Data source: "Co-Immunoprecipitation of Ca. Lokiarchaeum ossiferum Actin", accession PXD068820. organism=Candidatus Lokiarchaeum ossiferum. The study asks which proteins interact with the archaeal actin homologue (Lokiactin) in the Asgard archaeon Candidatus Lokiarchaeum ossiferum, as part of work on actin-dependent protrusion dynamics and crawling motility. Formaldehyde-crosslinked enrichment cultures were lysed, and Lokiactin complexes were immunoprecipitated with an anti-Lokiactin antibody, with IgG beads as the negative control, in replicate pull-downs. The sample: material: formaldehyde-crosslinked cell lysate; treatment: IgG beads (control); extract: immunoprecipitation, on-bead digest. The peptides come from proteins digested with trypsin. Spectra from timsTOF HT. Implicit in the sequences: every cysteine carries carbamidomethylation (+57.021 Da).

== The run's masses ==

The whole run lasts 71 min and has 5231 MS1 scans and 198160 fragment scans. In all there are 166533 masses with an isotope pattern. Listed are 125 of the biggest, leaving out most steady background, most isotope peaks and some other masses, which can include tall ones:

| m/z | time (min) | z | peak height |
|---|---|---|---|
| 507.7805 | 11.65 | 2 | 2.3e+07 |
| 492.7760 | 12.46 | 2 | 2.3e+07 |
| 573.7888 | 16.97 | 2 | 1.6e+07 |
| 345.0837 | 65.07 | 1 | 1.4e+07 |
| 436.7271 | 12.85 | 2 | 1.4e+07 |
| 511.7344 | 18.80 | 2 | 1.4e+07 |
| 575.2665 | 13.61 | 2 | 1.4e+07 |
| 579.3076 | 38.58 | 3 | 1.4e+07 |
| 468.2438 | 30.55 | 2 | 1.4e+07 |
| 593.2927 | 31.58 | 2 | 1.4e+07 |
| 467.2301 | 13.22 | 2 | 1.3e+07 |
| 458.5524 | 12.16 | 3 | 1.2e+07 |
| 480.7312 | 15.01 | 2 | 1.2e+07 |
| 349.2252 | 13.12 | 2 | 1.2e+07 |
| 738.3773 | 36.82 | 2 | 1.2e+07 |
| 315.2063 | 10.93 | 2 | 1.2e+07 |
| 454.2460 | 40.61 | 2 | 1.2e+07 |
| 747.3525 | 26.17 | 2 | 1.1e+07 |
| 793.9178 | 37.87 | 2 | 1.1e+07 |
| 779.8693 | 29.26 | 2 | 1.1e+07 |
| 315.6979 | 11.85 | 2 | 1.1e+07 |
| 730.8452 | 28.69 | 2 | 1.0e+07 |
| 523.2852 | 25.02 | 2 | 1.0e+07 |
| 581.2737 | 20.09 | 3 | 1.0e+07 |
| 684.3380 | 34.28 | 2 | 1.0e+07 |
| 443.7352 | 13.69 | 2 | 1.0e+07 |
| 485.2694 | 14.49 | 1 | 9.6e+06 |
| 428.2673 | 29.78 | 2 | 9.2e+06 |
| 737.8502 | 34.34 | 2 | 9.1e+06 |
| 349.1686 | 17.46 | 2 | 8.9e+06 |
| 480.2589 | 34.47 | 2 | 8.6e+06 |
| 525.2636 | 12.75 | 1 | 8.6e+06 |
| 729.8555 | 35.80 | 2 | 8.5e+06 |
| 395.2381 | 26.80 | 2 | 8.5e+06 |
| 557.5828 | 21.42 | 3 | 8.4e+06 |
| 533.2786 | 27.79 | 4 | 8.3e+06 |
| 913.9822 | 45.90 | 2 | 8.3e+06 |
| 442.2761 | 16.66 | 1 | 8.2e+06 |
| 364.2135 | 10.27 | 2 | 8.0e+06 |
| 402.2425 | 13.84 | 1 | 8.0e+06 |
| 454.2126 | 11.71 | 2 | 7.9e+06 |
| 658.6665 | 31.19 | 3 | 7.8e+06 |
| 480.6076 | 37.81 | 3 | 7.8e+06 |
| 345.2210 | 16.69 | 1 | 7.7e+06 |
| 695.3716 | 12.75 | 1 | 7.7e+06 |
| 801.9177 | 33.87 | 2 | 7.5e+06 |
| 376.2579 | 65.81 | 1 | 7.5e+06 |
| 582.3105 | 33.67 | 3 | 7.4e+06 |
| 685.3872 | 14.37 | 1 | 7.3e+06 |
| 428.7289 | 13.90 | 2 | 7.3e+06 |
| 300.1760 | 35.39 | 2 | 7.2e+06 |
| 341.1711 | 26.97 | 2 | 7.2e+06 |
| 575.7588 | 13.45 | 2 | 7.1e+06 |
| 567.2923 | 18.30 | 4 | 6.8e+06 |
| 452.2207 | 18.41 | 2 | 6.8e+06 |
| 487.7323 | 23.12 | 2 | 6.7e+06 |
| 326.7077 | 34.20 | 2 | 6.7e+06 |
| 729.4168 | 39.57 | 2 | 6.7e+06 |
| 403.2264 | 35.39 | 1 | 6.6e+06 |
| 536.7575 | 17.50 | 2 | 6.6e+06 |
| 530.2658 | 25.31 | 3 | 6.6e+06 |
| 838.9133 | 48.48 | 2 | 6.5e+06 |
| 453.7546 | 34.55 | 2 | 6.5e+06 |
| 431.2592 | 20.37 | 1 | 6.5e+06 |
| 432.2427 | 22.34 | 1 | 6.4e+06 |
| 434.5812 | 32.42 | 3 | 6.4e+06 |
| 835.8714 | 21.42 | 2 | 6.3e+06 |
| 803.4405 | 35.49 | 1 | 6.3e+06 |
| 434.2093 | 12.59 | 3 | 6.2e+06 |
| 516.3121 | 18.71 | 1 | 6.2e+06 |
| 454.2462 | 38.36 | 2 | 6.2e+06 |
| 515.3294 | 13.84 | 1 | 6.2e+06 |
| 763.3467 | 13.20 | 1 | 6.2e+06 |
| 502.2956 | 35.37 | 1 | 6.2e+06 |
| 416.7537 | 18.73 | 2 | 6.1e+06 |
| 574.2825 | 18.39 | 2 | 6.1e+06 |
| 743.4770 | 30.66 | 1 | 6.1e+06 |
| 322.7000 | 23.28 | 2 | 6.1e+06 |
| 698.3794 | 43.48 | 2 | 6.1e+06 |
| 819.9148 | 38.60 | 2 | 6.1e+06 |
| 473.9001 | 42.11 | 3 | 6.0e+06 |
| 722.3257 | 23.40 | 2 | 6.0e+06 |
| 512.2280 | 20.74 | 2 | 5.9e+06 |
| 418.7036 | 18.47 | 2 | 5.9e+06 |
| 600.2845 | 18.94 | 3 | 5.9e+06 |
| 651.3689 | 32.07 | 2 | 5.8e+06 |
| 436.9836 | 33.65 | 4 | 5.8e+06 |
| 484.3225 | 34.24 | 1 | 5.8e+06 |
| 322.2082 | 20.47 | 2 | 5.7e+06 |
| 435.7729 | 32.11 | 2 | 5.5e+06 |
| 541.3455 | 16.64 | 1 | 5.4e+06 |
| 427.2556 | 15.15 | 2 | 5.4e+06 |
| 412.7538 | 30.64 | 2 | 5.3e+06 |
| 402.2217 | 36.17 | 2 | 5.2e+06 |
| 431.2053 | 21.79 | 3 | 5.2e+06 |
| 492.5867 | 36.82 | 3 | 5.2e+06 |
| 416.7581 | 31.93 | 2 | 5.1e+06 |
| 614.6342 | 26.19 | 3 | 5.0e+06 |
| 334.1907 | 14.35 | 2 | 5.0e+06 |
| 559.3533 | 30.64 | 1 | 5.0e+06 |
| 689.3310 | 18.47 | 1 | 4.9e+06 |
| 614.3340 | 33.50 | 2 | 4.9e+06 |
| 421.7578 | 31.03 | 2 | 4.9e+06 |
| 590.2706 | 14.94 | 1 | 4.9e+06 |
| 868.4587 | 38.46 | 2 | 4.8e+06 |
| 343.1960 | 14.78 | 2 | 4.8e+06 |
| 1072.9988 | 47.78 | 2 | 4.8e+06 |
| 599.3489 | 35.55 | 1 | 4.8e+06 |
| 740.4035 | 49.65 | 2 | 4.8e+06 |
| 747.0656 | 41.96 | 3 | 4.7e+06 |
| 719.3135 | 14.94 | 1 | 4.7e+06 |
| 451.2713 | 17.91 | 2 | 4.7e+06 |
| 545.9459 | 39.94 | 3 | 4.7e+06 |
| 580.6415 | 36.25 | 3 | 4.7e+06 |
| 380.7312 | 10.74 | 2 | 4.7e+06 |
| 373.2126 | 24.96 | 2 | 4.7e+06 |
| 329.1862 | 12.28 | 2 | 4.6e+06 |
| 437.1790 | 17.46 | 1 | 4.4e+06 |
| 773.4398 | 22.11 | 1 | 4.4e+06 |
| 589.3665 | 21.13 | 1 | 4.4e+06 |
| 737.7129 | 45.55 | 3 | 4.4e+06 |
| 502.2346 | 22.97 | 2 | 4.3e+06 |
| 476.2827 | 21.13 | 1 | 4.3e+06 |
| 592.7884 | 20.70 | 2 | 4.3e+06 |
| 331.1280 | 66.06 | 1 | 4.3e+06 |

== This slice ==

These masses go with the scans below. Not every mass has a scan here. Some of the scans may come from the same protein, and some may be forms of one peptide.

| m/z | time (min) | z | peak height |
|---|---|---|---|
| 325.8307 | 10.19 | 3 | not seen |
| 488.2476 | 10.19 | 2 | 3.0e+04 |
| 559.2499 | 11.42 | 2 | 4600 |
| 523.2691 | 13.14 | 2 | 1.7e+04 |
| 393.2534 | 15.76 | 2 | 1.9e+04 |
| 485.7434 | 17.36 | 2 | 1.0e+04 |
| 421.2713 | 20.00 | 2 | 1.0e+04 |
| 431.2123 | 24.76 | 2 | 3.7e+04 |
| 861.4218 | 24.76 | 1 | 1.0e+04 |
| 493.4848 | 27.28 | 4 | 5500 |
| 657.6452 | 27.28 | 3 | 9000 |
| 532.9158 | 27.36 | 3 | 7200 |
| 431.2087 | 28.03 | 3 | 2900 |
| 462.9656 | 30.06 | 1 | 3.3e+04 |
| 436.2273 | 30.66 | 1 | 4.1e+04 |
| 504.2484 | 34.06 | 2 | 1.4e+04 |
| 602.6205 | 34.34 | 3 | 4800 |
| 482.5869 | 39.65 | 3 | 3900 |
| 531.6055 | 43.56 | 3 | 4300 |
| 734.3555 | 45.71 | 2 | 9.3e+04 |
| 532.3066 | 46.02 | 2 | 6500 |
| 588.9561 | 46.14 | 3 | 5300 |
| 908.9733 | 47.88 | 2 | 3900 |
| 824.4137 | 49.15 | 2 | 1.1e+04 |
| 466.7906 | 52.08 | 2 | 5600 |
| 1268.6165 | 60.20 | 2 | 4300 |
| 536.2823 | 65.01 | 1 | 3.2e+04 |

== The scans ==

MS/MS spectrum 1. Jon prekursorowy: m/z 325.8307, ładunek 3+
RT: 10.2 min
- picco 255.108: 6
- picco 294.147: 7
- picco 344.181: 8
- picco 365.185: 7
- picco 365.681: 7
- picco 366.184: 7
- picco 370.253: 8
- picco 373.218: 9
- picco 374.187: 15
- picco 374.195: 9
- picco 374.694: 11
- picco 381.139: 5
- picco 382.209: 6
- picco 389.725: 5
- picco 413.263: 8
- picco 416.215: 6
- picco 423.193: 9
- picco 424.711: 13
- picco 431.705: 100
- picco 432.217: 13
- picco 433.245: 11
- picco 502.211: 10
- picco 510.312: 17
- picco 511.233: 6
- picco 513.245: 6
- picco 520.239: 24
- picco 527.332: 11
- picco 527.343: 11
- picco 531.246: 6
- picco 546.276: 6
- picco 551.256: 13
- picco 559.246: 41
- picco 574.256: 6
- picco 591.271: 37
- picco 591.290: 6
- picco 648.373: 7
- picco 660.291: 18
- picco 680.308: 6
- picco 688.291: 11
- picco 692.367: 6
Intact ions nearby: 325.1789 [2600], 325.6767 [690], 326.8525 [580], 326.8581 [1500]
Best hit: IDRASEER
Probability correct: 95%
Other possibilities: n/a
Source protein: ABC transporter ATP-binding protein (NEF87_004356, A0ABY6HX17)
Identified fragments:
* 365.185 = y6-H2O^2+
* 365.681 = y6-NH3^2+
* 374.187 = y6^2+
* 423.193 = y7-NH3^2+
* 431.705 = y7^2+
* 520.239 = y4
* 574.256 = y5-NH3
* 591.271 = y5

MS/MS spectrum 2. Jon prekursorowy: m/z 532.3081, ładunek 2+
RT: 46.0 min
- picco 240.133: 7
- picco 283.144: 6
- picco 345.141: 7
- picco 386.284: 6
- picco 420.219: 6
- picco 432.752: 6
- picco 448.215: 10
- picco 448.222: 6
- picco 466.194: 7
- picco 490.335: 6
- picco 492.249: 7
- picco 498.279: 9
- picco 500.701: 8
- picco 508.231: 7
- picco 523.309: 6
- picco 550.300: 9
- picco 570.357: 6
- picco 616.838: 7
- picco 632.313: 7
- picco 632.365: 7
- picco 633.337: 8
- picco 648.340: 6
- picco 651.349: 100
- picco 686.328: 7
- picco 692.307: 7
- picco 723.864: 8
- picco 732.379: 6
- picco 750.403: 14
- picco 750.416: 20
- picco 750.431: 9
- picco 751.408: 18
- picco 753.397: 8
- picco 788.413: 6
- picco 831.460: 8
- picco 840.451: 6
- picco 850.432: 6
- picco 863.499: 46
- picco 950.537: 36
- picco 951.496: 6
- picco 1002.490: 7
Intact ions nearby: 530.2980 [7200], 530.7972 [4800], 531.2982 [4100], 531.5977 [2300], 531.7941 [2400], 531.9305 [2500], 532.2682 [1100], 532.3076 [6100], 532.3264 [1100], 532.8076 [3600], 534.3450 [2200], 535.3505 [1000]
Best hit: ISLVGFSGVGK
Probability correct: 90%
Other possibilities: n/a
Source protein: GTP-binding protein (NEF87_000729, A0ABY6HPQ2)
Identified fragments:
* 523.309 = parent-H2O^2+
* 633.337 = y7-H2O
* 651.349 = y7
* 750.416 = y8
* 863.499 = y9
* 950.537 = y10

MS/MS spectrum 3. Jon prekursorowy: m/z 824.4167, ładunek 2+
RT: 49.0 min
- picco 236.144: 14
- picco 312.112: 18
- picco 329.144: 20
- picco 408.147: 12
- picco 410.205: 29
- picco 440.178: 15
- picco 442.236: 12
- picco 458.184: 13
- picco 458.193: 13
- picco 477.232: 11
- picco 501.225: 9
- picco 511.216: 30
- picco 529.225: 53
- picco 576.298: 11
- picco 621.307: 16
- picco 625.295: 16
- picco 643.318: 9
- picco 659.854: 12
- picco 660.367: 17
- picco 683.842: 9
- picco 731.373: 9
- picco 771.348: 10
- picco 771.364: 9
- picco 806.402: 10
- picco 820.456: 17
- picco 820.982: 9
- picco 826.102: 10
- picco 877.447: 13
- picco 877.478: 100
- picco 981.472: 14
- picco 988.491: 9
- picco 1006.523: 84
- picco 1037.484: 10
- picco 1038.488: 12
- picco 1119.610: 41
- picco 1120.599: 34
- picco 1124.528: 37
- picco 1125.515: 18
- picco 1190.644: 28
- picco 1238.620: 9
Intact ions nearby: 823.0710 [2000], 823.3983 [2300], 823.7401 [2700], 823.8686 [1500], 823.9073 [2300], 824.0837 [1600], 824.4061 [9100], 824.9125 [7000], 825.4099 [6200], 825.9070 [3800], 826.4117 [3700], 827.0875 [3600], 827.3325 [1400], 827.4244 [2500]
Best hit: EAEQALEGGDFLAAVK
Probability correct: 90%
Other possibilities: n/a
Source protein: GTP-binding protein (NEF87_000729, A0ABY6HPQ2)
Identified fragments:
* 329.144 = internal AEQ
* 440.178 = b4-H2O
* 458.193 = b4
* 511.216 = b5-H2O
* 529.225 = b5
* 659.854 = y13^2+
* 771.348 = b7
* 820.456 = y8
* 877.478 = y9
* 1006.523 = y10
* 1119.610 = y11
* 1190.644 = y12

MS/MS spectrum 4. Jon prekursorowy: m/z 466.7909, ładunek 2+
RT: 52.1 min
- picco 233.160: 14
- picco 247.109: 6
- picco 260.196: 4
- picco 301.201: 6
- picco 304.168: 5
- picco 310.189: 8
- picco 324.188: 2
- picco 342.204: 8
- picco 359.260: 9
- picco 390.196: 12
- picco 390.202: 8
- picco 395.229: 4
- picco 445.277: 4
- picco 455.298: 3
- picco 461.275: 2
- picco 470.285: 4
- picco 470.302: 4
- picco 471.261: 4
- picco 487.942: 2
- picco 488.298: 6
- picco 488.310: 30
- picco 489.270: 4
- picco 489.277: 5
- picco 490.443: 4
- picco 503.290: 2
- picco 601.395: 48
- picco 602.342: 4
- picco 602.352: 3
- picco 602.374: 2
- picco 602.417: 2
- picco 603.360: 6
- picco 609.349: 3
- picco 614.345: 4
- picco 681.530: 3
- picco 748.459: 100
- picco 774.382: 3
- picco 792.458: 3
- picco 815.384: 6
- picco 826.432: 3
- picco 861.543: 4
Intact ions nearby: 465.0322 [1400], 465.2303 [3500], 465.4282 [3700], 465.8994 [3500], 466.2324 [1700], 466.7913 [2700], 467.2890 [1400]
Best hit: ALFIEVLK
Probability correct: 99%
Other possibilities: n/a
Source protein: Aminopeptidase (NEF87_003113, A0ABY6HTI4)
Identified fragments:
* 260.196 = y2
* 301.201 = y5^2+
* 342.204 = internal IEV
* 359.260 = y3
* 390.202 = internal FIE
* 445.277 = b4
* 470.302 = y4-H2O
* 488.310 = y4
* 489.270 = internal FIEV
* 601.395 = y5
* 748.459 = y6
* 861.543 = y7

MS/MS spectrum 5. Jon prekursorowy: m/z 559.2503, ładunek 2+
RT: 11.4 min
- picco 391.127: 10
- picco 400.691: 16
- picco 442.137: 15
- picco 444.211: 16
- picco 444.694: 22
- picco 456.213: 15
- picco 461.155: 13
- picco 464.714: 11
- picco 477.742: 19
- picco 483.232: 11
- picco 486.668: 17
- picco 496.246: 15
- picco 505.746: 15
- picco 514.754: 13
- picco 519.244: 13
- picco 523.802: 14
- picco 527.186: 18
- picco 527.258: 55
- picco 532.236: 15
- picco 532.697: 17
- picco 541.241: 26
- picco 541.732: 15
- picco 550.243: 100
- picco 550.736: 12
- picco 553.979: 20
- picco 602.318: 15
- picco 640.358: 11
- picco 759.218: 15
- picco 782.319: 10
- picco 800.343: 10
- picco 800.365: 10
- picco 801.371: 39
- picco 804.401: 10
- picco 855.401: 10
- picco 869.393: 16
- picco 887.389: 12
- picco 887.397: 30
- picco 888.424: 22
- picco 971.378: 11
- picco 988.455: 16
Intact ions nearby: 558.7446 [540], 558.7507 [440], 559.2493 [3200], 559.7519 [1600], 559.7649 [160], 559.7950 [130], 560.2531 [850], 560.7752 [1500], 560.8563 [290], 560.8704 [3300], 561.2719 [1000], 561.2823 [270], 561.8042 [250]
Best hit: ETSCIAHGDK
Probability correct: 99%
Other possibilities: n/a
Source protein: 4-vinyl reductase 4VR domain-containing protein (NEF87_000078, A0ABY6HJU2)
Identified fragments:
* 400.691 = y7^2+
* 444.211 = y8^2+
* 456.213 = y4
* 527.258 = y5
* 550.243 = parent-H2O^2+
* 550.736 = parent-NH3^2+
* 800.365 = y7
* 869.393 = y8-H2O
* 887.397 = y8
* 971.378 = b9
* 988.455 = y9

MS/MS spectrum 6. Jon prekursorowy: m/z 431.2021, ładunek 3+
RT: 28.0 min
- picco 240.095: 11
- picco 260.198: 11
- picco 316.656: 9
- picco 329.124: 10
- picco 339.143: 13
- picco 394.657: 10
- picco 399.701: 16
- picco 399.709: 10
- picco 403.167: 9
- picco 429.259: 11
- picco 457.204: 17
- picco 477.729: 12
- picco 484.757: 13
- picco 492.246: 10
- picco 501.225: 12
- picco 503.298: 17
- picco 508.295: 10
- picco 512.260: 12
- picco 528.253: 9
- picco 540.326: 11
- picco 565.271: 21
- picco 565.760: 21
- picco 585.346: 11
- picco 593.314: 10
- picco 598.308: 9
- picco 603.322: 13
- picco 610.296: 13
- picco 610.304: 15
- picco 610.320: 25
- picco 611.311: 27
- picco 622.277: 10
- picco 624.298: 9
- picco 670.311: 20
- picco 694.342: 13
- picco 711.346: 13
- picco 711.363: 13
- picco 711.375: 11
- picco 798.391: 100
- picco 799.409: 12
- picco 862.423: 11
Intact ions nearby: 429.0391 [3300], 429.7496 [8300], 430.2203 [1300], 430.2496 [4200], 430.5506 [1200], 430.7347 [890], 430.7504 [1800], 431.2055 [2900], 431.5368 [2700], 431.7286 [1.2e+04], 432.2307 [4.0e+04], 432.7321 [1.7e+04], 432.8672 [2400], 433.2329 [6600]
Best hit: YCGISTCFRK
Probability correct: 90%
Other possibilities: n/a
Source protein: Serine--tRNA ligase (NEF87_002830, A0ABY6HSQ2)
Identified fragments:
* 399.701 = y6^2+
* 484.757 = y8^2+
* 610.320 = y4
* 694.342 = y5-NH3
* 711.363 = y5
* 798.391 = y6

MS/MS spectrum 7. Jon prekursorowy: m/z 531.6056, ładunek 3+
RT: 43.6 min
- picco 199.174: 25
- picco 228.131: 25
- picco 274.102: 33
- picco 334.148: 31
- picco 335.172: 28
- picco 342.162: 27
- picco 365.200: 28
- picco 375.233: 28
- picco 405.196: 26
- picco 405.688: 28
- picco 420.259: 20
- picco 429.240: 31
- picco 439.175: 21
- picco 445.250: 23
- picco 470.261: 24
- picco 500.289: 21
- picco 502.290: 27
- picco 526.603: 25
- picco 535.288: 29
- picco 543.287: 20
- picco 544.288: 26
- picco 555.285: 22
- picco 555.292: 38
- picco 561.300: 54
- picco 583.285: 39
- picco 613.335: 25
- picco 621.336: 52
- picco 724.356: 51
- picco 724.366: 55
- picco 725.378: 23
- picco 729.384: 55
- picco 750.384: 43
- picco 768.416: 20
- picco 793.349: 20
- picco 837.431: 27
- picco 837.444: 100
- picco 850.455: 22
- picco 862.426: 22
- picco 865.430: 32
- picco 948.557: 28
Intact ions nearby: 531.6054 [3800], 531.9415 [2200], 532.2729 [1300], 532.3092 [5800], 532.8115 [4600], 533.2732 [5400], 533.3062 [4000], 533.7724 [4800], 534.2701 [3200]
Best hit: ALHLDAENPAEVWK
Probability correct: 90%
Other possibilities: n/a
Source protein: Aminopeptidase (NEF87_003113, A0ABY6HTI4)
Identified fragments:
* 365.200 = y6^2+
* 543.287 = y4-H2O
* 561.300 = y4
* 621.336 = b6
* 729.384 = y6
* 750.384 = b7

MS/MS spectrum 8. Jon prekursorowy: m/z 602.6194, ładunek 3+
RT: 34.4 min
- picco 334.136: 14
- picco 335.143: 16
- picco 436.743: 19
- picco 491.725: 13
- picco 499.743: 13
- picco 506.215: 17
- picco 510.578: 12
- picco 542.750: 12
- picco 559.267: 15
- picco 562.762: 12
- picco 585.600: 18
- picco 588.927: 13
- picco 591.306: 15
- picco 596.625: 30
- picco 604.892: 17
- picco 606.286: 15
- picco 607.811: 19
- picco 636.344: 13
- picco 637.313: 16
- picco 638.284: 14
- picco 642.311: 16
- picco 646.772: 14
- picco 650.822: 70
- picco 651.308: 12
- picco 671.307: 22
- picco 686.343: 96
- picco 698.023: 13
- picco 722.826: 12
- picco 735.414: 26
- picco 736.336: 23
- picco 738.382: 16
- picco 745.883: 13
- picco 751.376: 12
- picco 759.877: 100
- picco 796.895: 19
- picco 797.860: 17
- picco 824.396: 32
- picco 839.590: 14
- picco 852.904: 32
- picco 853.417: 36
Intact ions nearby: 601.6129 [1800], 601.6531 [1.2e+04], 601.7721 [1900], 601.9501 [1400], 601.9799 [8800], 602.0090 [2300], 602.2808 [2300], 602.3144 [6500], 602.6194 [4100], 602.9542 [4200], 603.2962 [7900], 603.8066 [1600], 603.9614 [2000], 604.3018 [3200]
Best hit: TGEFADQANHVNALYR
Probability correct: 99%
Other possibilities: n/a
Source protein: Gelsolin-like domain-containing protein (NEF87_004102, A0ABY6HY72)
Identified fragments:
* 334.136 = internal GEF
* 436.743 = y7^2+
* 506.215 = b5
* 596.625 = parent-H2O^3+
* 636.344 = y5
* 642.311 = y11-NH3^2+
* 650.822 = y11^2+
* 686.343 = y12^2+
* 735.414 = y6
* 751.376 = y13-NH3^2+
* 759.877 = y13^2+
* 824.396 = y14^2+
* 852.904 = y15^2+

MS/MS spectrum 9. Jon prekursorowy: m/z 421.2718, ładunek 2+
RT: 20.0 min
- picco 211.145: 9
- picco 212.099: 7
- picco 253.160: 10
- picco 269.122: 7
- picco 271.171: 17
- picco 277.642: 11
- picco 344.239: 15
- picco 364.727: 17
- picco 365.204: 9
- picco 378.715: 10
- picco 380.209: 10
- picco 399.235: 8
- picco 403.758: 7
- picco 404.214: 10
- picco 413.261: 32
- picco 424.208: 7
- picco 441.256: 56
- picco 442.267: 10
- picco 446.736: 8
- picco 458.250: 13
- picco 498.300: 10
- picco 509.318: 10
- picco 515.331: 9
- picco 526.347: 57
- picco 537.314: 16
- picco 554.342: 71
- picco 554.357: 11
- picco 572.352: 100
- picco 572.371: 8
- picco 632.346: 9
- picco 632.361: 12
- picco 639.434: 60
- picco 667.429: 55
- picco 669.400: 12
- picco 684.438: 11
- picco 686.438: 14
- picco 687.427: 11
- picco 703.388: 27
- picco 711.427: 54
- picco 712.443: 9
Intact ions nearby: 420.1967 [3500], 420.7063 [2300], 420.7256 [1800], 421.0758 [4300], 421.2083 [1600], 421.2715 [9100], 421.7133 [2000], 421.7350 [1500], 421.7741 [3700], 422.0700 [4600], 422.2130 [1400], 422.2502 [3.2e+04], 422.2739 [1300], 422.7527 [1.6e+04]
Best hit: LRGNIIR
Probability correct: 95%
Other possibilities: n/a
Source protein: ABC transporter ATP-binding protein (NEF87_004356, A0ABY6HX17)
Identified fragments:
* 364.727 = y6^2+
* 413.261 = a4
* 441.256 = b4
* 498.300 = y4-NH3
* 515.331 = y4
* 526.347 = a5
* 537.314 = b5-NH3
* 554.342 = b5
* 572.352 = y5
* 639.434 = a6
* 667.429 = b6
* 711.427 = y6-NH3

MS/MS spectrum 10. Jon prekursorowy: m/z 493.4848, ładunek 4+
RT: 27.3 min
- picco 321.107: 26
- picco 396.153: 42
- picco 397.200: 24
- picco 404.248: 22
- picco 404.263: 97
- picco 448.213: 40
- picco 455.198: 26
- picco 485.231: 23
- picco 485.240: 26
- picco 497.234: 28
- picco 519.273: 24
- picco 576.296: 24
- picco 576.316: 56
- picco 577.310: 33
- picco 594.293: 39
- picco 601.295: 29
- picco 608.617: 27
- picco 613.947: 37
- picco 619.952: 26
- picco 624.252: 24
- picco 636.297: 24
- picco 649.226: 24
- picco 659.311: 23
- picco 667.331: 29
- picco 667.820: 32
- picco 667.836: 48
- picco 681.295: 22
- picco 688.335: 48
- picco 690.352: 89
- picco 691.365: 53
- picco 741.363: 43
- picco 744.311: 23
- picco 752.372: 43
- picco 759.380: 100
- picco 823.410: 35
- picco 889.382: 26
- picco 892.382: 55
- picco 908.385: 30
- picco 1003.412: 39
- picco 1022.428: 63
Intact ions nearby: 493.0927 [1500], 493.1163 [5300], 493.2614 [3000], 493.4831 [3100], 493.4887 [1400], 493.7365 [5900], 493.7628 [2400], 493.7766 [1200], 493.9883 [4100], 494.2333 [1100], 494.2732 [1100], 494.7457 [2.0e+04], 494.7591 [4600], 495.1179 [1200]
Best hit: IEEEHPGLDNFNGDTRK
Probability correct: 90%
Other possibilities: n/a
Source protein: Histidine kinase N-terminal 7TM region domain-containing protein (NEF87_003350, A0ABY6HU69)
Identified fragments:
* 404.263 = y3
* 576.316 = y5
* 619.952 = y16^3+
* 667.331 = y12^2+
* 667.836 = y12^2+ isotope
* 690.352 = y6

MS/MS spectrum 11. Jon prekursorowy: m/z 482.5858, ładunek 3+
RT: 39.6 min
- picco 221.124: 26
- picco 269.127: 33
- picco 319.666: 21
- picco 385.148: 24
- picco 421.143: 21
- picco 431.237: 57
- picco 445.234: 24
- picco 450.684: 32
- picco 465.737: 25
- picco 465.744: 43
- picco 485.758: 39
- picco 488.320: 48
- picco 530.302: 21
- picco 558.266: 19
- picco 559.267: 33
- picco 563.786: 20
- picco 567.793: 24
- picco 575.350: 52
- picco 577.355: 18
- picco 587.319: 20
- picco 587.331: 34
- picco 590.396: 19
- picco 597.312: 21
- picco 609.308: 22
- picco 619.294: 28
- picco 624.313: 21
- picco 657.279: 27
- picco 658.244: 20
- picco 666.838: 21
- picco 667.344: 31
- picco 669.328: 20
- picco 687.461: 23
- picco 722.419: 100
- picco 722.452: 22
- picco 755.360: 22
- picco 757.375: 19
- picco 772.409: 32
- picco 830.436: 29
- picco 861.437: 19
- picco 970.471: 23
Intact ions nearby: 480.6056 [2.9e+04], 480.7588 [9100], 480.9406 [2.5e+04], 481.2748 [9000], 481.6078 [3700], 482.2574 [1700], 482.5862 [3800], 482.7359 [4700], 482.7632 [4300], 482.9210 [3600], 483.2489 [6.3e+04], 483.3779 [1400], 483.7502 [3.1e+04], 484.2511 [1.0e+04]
Best hit: LPTFGGTNAGVFHK
Probability correct: 99%
Other possibilities: n/a
Source protein: Tetrahedral aminopeptidase (NEF87_001497, A0ABY6HNY3)
Identified fragments:
* 431.237 = y3
* 465.744 = y9^2+
* 530.302 = y4
* 559.267 = y11-NH3^2+
* 567.793 = y11^2+
* 587.331 = y5
* 609.308 = y12-H2O^2+
* 666.838 = y13^2+
* 667.344 = y13^2+ isotope
* 772.409 = y7
* 970.471 = y10-NH3

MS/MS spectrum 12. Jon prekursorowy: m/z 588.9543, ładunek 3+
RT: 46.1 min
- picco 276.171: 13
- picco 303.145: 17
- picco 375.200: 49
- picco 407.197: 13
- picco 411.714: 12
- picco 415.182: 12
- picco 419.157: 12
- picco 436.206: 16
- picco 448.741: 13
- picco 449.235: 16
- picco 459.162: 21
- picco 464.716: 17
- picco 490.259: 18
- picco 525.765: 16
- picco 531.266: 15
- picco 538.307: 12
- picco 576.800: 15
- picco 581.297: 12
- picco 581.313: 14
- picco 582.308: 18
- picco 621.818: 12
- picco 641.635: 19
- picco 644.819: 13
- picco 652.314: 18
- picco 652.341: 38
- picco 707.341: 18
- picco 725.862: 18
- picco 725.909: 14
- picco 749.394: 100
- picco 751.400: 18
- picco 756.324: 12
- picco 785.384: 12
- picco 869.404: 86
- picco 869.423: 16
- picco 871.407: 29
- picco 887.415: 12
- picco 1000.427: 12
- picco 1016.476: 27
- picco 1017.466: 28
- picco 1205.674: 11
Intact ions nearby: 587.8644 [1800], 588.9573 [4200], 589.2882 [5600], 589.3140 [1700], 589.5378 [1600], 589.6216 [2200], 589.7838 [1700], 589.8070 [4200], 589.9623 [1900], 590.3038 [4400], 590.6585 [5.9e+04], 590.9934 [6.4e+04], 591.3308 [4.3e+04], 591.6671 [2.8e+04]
Best hit: KYDLEGYFPASGVYR
Probability correct: 90%
Other possibilities: n/a
Source protein: Serine--tRNA ligase (NEF87_002830, A0ABY6HSQ2)
Identified fragments:
* 375.200 = y7^2+
* 407.197 = b3
* 415.182 = internal DLEG
* 448.741 = y8^2+
* 581.297 = y5
* 652.341 = y6
* 749.394 = y7
* 869.404 = b7
* 1016.476 = b8

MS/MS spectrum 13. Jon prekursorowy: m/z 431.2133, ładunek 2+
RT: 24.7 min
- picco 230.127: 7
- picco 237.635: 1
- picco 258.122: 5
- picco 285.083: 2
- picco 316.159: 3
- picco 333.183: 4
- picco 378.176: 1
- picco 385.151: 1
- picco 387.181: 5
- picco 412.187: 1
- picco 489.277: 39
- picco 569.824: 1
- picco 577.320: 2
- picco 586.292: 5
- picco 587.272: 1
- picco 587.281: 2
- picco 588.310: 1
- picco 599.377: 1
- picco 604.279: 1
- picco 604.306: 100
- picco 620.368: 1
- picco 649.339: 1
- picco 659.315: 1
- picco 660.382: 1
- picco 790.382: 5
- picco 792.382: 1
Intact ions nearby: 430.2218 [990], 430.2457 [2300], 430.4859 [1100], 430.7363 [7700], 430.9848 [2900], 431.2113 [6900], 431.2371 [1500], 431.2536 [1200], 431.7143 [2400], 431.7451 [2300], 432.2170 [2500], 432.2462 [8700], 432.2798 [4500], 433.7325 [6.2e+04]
Best hit: AWDGVSAR
Probability correct: 98%
Other possibilities: n/a
Source protein: Uncharacterized protein (NEF87_004536, A0ABY6HXJ6)
Identified fragments:
* 230.127 = a2
* 258.122 = b2
* 316.159 = y3-NH3
* 333.183 = y3
* 387.181 = y7-NH3^2+
* 489.277 = y5
* 586.292 = y6-H2O
* 587.281 = y6-NH3
* 604.306 = y6
* 790.382 = y7

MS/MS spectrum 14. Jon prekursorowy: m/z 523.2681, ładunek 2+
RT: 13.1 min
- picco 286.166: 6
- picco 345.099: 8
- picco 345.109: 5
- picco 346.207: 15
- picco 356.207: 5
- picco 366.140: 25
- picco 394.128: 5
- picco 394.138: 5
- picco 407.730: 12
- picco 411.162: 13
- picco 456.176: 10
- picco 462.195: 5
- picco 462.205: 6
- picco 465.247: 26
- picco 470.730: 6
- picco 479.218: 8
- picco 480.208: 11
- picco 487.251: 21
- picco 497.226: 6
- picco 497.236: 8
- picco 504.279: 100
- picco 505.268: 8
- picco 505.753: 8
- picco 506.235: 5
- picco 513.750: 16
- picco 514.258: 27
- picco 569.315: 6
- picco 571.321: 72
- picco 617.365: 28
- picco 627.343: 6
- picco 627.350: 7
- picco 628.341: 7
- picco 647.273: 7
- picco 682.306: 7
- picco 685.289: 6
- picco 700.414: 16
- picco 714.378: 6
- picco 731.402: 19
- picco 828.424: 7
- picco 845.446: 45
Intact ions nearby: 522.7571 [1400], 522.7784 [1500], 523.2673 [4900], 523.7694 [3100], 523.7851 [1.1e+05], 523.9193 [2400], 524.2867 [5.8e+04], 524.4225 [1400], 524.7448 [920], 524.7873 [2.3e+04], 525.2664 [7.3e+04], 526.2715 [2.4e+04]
Best hit: EANNIGTAQK
Probability correct: 99%
Other possibilities: n/a
Source protein: Mucoidy inhibitor MuiA family protein (NEF87_001329, A0ABY6HRD9)
Identified fragments:
* 346.207 = y3
* 411.162 = b4-H2O
* 487.251 = y5-NH3
* 504.279 = y5
* 514.258 = parent-H2O^2+
* 617.365 = y6
* 682.306 = b7-H2O
* 714.378 = y7-NH3
* 731.402 = y7
* 828.424 = y8-NH3
* 845.446 = y8

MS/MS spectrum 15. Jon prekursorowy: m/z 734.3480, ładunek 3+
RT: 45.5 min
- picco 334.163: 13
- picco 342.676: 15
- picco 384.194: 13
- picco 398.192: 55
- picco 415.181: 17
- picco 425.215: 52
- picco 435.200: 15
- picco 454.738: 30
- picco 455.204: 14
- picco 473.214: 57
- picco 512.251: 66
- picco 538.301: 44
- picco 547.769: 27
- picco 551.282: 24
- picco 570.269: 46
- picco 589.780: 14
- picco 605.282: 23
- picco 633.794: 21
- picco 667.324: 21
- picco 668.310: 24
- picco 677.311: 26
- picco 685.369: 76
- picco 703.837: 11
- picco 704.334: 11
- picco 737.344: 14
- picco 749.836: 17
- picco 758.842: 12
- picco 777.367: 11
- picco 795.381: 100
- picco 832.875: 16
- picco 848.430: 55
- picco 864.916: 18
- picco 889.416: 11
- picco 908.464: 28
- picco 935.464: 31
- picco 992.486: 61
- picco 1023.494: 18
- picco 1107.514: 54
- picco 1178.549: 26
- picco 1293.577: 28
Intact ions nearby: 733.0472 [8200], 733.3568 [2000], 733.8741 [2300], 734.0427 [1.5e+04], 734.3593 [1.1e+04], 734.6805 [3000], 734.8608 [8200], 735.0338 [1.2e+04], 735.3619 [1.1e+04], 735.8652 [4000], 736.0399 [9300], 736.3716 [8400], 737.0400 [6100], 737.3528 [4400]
Best hit: EVTGNFFIDDEVLMKNGIC
Probability correct: 35%
Other possibilities: n/a
Source protein: L-rhamnose 1-dehydrogenase (NADP(+)) (NEF87_001020, A0ABY6HMV4), if the peptide is right
Identified fragments:
* 589.780 = y10^2+
* 703.837 = y12^2+
* 704.334 = y12^2+ isotope
* 777.367 = y13^2+
* 795.381 = b7
* 908.464 = b8
* 1023.494 = b9
* 1178.549 = y10
* 1293.577 = y11

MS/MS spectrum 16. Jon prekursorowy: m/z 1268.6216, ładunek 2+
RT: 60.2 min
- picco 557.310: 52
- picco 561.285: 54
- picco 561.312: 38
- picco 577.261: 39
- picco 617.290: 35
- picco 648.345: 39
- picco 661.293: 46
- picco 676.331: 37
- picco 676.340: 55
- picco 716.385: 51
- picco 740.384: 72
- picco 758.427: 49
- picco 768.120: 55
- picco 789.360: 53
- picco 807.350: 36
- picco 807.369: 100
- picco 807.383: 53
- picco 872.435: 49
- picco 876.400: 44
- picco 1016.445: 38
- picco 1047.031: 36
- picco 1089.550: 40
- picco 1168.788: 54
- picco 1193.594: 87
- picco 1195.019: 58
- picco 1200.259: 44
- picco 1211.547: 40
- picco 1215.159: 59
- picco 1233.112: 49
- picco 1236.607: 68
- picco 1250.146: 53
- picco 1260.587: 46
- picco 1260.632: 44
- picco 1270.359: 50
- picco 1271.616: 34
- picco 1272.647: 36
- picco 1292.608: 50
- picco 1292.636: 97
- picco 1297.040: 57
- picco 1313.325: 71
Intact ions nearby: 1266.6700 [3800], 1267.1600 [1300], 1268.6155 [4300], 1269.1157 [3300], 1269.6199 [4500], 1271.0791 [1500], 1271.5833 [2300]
Best hit: TTM(ox)LNVMSGLDLPDDGSIVLDGEK
Probability correct: 55%
Other possibilities: n/a
Source protein: ABC transporter ATP-binding protein (NEF87_004356, A0ABY6HX17), if the peptide is right
Identified fragments:
* 561.285 = y5
* 577.261 = b5
* 676.331 = b6
* 789.360 = b7-H2O
* 807.369 = b7
* 876.400 = b8-H2O
* 1236.607 = parent-CH4SO^2+
* 1292.608 = b12

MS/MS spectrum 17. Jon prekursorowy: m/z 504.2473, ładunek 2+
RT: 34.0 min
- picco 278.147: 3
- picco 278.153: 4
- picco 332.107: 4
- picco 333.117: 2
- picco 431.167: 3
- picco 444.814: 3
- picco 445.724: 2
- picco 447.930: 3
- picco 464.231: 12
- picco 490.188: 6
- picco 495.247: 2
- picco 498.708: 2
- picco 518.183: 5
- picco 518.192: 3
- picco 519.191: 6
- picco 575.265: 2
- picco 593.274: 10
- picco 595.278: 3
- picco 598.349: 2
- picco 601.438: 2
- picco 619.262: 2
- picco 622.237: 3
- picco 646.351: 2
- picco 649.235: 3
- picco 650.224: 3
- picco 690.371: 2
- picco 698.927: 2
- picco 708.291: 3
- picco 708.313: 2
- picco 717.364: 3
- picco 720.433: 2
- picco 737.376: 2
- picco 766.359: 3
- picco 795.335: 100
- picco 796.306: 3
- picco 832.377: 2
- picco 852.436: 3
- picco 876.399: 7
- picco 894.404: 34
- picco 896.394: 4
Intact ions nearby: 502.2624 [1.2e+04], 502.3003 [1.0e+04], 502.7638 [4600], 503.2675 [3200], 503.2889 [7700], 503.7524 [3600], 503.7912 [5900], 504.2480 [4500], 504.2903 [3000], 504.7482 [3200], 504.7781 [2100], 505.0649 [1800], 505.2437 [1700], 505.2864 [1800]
Best hit: IVSDEWMK
Probability correct: 99%
Other possibilities: n/a
Source protein: Uncharacterized protein (NEF87_004536, A0ABY6HXJ6)
Identified fragments:
* 278.153 = y2
* 332.107 = internal SDE
* 464.231 = y3
* 495.247 = parent-H2O^2+
* 575.265 = y4-H2O
* 593.274 = y4
* 795.335 = y6
* 876.399 = y7-H2O
* 894.404 = y7

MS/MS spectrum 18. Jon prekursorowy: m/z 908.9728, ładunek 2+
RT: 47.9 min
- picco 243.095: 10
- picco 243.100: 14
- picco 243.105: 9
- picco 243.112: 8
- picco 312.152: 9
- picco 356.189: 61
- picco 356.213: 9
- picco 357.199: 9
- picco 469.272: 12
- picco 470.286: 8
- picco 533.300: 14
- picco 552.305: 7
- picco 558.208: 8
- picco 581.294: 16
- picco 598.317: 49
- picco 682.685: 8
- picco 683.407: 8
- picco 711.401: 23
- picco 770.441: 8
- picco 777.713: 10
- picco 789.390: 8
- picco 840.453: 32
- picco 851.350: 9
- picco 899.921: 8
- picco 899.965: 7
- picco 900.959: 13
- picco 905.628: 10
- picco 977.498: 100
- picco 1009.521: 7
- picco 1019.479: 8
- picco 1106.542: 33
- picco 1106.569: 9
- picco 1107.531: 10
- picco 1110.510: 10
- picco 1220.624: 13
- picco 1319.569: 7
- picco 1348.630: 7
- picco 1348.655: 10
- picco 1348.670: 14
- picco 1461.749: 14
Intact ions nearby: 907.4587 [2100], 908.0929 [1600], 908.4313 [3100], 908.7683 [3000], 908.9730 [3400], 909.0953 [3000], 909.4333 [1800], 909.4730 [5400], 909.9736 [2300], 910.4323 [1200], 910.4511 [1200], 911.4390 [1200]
Best hit: NQILELEPAQEEYLK
Probability correct: 99%
Other possibilities: n/a
Source protein: Serine--tRNA ligase (NEF87_002830, A0ABY6HSQ2)
Identified fragments:
* 243.112 = b2
* 356.189 = b3
* 469.272 = b4
* 552.305 = y4
* 581.294 = b5-NH3
* 598.317 = b5
* 683.407 = a6
* 711.401 = b6
* 840.453 = b7
* 899.965 = parent-H2O^2+
* 977.498 = y8
* 1106.542 = y9
* 1348.670 = y11
* 1461.749 = y12

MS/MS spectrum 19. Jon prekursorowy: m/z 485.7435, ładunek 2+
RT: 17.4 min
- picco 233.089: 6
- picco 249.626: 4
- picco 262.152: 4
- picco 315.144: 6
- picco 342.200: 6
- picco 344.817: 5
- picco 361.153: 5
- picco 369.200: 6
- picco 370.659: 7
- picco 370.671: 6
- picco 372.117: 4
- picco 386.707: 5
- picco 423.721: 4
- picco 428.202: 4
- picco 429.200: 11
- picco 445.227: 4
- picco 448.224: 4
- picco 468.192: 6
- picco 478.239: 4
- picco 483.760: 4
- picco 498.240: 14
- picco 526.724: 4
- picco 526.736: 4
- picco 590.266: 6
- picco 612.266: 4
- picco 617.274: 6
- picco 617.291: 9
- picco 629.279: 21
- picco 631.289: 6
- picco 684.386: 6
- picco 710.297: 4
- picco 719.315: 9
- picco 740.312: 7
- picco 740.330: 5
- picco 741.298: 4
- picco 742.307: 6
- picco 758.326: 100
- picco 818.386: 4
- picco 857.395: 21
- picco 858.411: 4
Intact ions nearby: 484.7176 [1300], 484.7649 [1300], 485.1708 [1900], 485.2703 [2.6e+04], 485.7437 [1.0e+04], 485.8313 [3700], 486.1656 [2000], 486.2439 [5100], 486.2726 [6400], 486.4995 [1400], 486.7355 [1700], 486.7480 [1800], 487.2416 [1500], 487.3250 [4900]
Best hit: LVEMEHGR
Probability correct: 99%
Other possibilities: n/a
Source protein: ABC transporter ATP-binding protein (NEF87_004356, A0ABY6HX17)
Identified fragments:
* 249.626 = y4^2+
* 315.144 = y5^2+
* 342.200 = b3
* 369.200 = y3
* 370.659 = y6-H2O^2+
* 429.200 = y7^2+
* 498.240 = y4
* 612.266 = y5-NH3
* 629.279 = y5
* 740.312 = y6-H2O
* 741.298 = y6-NH3
* 758.326 = y6
* 857.395 = y7

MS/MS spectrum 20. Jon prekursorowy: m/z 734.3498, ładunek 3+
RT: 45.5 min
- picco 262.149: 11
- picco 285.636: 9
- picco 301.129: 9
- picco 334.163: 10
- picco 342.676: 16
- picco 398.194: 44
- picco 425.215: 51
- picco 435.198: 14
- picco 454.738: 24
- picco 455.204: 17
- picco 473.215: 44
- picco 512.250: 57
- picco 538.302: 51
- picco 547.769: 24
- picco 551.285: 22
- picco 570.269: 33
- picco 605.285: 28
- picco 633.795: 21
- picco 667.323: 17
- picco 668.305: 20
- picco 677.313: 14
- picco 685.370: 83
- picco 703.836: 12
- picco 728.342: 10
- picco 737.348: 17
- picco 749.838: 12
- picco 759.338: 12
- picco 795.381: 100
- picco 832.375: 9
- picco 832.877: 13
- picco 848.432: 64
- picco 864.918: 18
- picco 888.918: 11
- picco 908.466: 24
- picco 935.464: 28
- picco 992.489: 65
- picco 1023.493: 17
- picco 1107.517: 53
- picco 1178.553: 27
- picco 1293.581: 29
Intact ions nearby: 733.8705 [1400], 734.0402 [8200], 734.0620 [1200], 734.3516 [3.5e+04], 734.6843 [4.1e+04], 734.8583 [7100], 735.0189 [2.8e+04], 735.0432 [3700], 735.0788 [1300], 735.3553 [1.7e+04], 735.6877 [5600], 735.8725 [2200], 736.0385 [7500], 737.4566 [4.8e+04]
Best hit: none found

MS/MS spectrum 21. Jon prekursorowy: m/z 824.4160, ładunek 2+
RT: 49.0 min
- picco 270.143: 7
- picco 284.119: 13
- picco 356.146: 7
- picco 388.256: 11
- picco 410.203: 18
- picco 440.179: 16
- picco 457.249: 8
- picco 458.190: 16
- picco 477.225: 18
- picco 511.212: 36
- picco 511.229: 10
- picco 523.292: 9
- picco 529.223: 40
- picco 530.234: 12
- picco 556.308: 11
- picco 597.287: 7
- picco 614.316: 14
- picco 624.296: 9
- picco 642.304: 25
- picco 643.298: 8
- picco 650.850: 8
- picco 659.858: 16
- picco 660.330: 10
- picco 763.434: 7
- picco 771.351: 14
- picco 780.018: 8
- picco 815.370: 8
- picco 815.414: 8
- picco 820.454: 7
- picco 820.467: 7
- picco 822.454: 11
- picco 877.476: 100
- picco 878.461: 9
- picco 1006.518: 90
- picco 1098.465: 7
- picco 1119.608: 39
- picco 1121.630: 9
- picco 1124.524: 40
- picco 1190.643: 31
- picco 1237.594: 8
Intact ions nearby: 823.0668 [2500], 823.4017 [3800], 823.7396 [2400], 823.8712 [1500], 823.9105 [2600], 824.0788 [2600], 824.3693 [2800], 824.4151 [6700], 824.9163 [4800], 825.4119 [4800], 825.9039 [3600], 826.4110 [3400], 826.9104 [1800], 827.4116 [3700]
Same precursor as scan 3 and at about the same time. Recurring here: scan 3's b5, b7, y8, y9, y10, y11, y12 and y13^2+.
Best hit: EAEQALEGGDFLAAVK
Probability correct: 99%
Other possibilities: n/a
Source protein: GTP-binding protein (NEF87_000729, A0ABY6HPQ2)
Identified fragments:
* 388.256 = y4
* 440.179 = b4-H2O
* 458.190 = b4
* 511.212 = b5-H2O
* 529.223 = b5
* 614.316 = a6
* 624.296 = b6-H2O
* 642.304 = b6
* 650.850 = y13-H2O^2+
* 659.858 = y13^2+
* 763.434 = y7
* 771.351 = b7
* 815.414 = parent-H2O^2+
* 820.454 = y8
* 877.476 = y9
* 1006.518 = y10
* 1119.608 = y11
* 1190.643 = y12

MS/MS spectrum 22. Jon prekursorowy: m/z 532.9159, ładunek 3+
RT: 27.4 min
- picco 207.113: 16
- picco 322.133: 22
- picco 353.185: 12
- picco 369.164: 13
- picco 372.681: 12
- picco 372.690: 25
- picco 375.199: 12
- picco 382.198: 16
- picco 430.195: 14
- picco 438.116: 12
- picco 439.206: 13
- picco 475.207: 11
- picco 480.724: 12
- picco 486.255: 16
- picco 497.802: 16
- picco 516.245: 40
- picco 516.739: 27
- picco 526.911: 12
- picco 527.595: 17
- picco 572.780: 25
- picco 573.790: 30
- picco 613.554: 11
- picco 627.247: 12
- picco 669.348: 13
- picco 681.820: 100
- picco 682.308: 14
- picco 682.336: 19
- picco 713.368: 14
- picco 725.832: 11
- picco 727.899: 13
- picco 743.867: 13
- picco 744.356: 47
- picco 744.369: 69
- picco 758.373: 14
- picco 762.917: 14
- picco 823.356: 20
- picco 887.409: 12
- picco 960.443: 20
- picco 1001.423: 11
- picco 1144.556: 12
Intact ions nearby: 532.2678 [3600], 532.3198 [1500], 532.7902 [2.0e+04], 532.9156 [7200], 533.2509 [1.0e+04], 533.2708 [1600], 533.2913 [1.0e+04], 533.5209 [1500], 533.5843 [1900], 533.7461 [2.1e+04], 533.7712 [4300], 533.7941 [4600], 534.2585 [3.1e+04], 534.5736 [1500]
Best hit: AYSMIATDPDNRDK
Probability correct: 90%
Other possibilities: n/a
Source protein: GTP-binding protein (NEF87_000729, A0ABY6HPQ2)
Identified fragments:
* 207.113 = a2
* 372.690 = y6^2+
* 430.195 = y7^2+
* 480.724 = y8^2+
* 516.245 = y9^2+
* 526.911 = parent-H2O^3+
* 572.780 = y10^2+
* 681.820 = y12^2+
* 744.369 = y6
* 960.443 = y8
* 1144.556 = y10

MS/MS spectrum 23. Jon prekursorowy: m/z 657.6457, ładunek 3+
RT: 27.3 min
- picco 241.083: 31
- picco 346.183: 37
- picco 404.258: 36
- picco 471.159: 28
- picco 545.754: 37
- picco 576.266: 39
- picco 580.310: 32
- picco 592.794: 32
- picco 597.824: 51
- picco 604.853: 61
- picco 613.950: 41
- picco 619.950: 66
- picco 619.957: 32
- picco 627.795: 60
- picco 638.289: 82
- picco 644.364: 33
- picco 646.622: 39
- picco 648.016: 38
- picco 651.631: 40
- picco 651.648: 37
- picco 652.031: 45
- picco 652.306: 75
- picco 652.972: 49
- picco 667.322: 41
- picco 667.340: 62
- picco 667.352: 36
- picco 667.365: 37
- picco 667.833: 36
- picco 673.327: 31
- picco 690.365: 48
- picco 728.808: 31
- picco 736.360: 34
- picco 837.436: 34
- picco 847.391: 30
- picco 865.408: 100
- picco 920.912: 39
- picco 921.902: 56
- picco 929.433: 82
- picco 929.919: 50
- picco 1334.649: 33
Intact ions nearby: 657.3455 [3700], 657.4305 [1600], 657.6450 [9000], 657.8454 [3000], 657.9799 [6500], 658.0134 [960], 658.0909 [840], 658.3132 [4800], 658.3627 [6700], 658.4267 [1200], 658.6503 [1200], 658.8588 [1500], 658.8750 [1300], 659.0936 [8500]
The same neutral mass as scan 10, at another charge and at about the same time. Recurring here: scan 10's y3, y6, y12^2+ and y16^3+.
Best hit: IEEEHPGLDNFNGDTRK
Probability correct: 90%
Other possibilities: n/a
Source protein: Histidine kinase N-terminal 7TM region domain-containing protein (NEF87_003350, A0ABY6HU69)
Identified fragments:
* 404.258 = y3
* 619.957 = y16^3+
* 638.289 = b5
* 651.648 = parent-H2O^3+
* 667.340 = y12^2+
* 673.327 = y6-NH3
* 690.365 = y6
* 837.436 = y7
* 920.912 = y16-NH3^2+
* 929.433 = y16^2+

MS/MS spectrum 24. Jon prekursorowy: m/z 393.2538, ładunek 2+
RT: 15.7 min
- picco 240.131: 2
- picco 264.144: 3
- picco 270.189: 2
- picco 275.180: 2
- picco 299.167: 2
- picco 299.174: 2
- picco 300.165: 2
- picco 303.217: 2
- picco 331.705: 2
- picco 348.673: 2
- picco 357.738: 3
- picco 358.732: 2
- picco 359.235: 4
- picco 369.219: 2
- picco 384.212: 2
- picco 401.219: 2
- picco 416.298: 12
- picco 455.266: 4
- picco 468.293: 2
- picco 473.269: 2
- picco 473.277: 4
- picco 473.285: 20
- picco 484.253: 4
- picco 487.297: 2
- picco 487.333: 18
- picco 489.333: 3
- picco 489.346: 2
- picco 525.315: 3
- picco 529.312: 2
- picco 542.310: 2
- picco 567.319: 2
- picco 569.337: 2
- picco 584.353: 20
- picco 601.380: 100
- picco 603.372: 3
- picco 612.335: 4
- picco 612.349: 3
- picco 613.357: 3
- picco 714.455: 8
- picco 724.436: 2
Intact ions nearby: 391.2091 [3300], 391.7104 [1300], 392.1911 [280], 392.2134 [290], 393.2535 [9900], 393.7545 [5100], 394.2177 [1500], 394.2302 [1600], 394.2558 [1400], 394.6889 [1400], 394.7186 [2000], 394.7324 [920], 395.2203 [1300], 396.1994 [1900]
Best hit: AINALRK
Probability correct: 99%
Other possibilities: n/a
Source protein: ABC transporter ATP-binding protein (NEF87_004356, A0ABY6HX17)
Identified fragments:
* 299.174 = b3
* 303.217 = y2
* 357.738 = y6^2+
* 416.298 = y3
* 487.333 = y4
* 584.353 = y5-NH3
* 601.380 = y5
* 714.455 = y6

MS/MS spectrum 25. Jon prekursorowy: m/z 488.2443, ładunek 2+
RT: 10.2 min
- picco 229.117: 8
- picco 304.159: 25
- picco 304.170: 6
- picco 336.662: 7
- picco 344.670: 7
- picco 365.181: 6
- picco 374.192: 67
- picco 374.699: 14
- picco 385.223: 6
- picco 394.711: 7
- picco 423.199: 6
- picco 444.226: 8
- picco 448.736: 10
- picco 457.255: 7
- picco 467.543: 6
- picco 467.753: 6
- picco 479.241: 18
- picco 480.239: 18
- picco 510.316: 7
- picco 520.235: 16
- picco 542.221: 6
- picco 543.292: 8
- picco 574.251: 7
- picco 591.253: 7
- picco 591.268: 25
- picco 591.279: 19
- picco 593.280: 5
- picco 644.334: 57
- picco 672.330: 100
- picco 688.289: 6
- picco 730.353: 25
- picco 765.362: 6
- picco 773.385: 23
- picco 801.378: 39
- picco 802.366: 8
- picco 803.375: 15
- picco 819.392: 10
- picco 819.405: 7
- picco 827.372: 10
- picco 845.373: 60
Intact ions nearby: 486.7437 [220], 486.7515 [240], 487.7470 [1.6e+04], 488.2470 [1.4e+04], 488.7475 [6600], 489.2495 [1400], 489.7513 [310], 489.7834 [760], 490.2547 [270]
Same neutral mass as scan 1, at another charge and at about the same time. The peaks in common include that scan's y4, y5 and y6^2+.
Best hit: IDRASEER
Probability correct: 99%
Other possibilities: n/a
Source protein: ABC transporter ATP-binding protein (NEF87_004356, A0ABY6HX17)
Identified fragments:
* 229.117 = b2
* 304.159 = y2
* 365.181 = y6-H2O^2+
* 374.192 = y6^2+
* 385.223 = b3
* 423.199 = y7-NH3^2+
* 479.241 = parent-H2O^2+
* 520.235 = y4
* 543.292 = b5
* 574.251 = y5-NH3
* 591.268 = y5
* 644.334 = a6
* 672.330 = b6
* 730.353 = y6-NH3
* 801.378 = b7
* 845.373 = y7-NH3

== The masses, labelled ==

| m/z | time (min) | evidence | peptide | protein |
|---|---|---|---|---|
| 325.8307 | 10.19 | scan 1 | IDRASEER | ABC transporter ATP-binding protein (A0ABY6HX17) |
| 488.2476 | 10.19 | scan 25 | IDRASEER | ABC transporter ATP-binding protein (A0ABY6HX17) |
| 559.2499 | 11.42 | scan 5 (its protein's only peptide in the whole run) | ETSCIAHGDK | 4-vinyl reductase 4VR domain-containing protein (A0ABY6HJU2) (rests on one peptide) |
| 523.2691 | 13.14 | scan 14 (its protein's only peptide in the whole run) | EANNIGTAQK | Mucoidy inhibitor MuiA family protein (A0ABY6HRD9) (rests on one peptide) |
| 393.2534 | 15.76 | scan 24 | AINALRK | ABC transporter ATP-binding protein (A0ABY6HX17) |
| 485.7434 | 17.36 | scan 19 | LVEMEHGR | ABC transporter ATP-binding protein (A0ABY6HX17) |
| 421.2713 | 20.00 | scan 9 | LRGNIIR | ABC transporter ATP-binding protein (A0ABY6HX17) |
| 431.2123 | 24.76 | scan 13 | AWDGVSAR | Uncharacterized protein (A0ABY6HXJ6) |
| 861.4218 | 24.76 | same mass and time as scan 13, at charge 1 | AWDGVSAR | Uncharacterized protein (A0ABY6HXJ6) |
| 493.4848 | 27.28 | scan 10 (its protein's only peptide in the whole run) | IEEEHPGLDNFNGDTRK | Histidine kinase N-terminal 7TM region domain-containing protein (A0ABY6HU69) (rests on one peptide) |
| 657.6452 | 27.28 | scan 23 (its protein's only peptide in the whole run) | IEEEHPGLDNFNGDTRK | Histidine kinase N-terminal 7TM region domain-containing protein (A0ABY6HU69) (rests on one peptide) |
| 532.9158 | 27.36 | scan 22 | AYSMIATDPDNRDK | GTP-binding protein (A0ABY6HPQ2) |
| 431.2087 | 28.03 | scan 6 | YCGISTCFRK | Serine--tRNA ligase (A0ABY6HSQ2) |
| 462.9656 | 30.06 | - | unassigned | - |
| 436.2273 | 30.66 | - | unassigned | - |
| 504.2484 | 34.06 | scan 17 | IVSDEWMK | Uncharacterized protein (A0ABY6HXJ6) |
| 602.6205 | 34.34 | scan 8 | TGEFADQANHVNALYR | Gelsolin-like domain-containing protein (A0ABY6HY72) |
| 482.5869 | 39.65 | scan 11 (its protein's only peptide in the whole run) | LPTFGGTNAGVFHK | Tetrahedral aminopeptidase (A0ABY6HNY3) (rests on one peptide) |
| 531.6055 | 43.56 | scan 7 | ALHLDAENPAEVWK | Aminopeptidase (A0ABY6HTI4) |
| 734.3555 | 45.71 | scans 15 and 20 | EVTGNFFIDDEVLMKNGIC (only a guess) | L-rhamnose 1-dehydrogenase (NADP(+)) (A0ABY6HMV4), if the peptide is right |
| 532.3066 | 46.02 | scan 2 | ISLVGFSGVGK | GTP-binding protein (A0ABY6HPQ2) |
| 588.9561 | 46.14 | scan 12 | KYDLEGYFPASGVYR | Serine--tRNA ligase (A0ABY6HSQ2) |
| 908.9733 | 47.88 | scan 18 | NQILELEPAQEEYLK | Serine--tRNA ligase (A0ABY6HSQ2) |
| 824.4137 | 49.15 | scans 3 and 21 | EAEQALEGGDFLAAVK | GTP-binding protein (A0ABY6HPQ2) |
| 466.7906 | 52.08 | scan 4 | ALFIEVLK | Aminopeptidase (A0ABY6HTI4) |
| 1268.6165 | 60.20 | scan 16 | TTM(ox)LNVMSGLDLPDDGSIVLDGEK (uncertain) | ABC transporter ATP-binding protein (A0ABY6HX17), if the peptide is right |
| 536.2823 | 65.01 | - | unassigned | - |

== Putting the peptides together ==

- Scans 1, 9, 19, 24 and 25: 4 peptides of ABC transporter ATP-binding protein (NEF87_004356, A0ABY6HX17). These scans cover residues 17-23, 73-80, 126-132 and 215-222 of its 226 residues. Scan 16 may belong here too.
- Scans 2, 3, 21 and 22: 3 peptides of GTP-binding protein (NEF87_000729, A0ABY6HPQ2). These scans cover residues 128-138, 253-266 and 297-312 of its 653 residues.
- Scans 4 and 7: 2 peptides of Aminopeptidase (NEF87_003113, A0ABY6HTI4). These scans cover residues 40-47 and 166-179 of its 370 residues.
- Scans 6, 12 and 18: 3 peptides of Serine--tRNA ligase (NEF87_002830, A0ABY6HSQ2). These scans cover residues 82-96, 254-263 and 334-348 of its 430 residues.
- Scans 13 and 17: 2 peptides of Uncharacterized protein (NEF87_004536, A0ABY6HXJ6). These scans cover residues 16-23 and 82-89 of its 89 residues.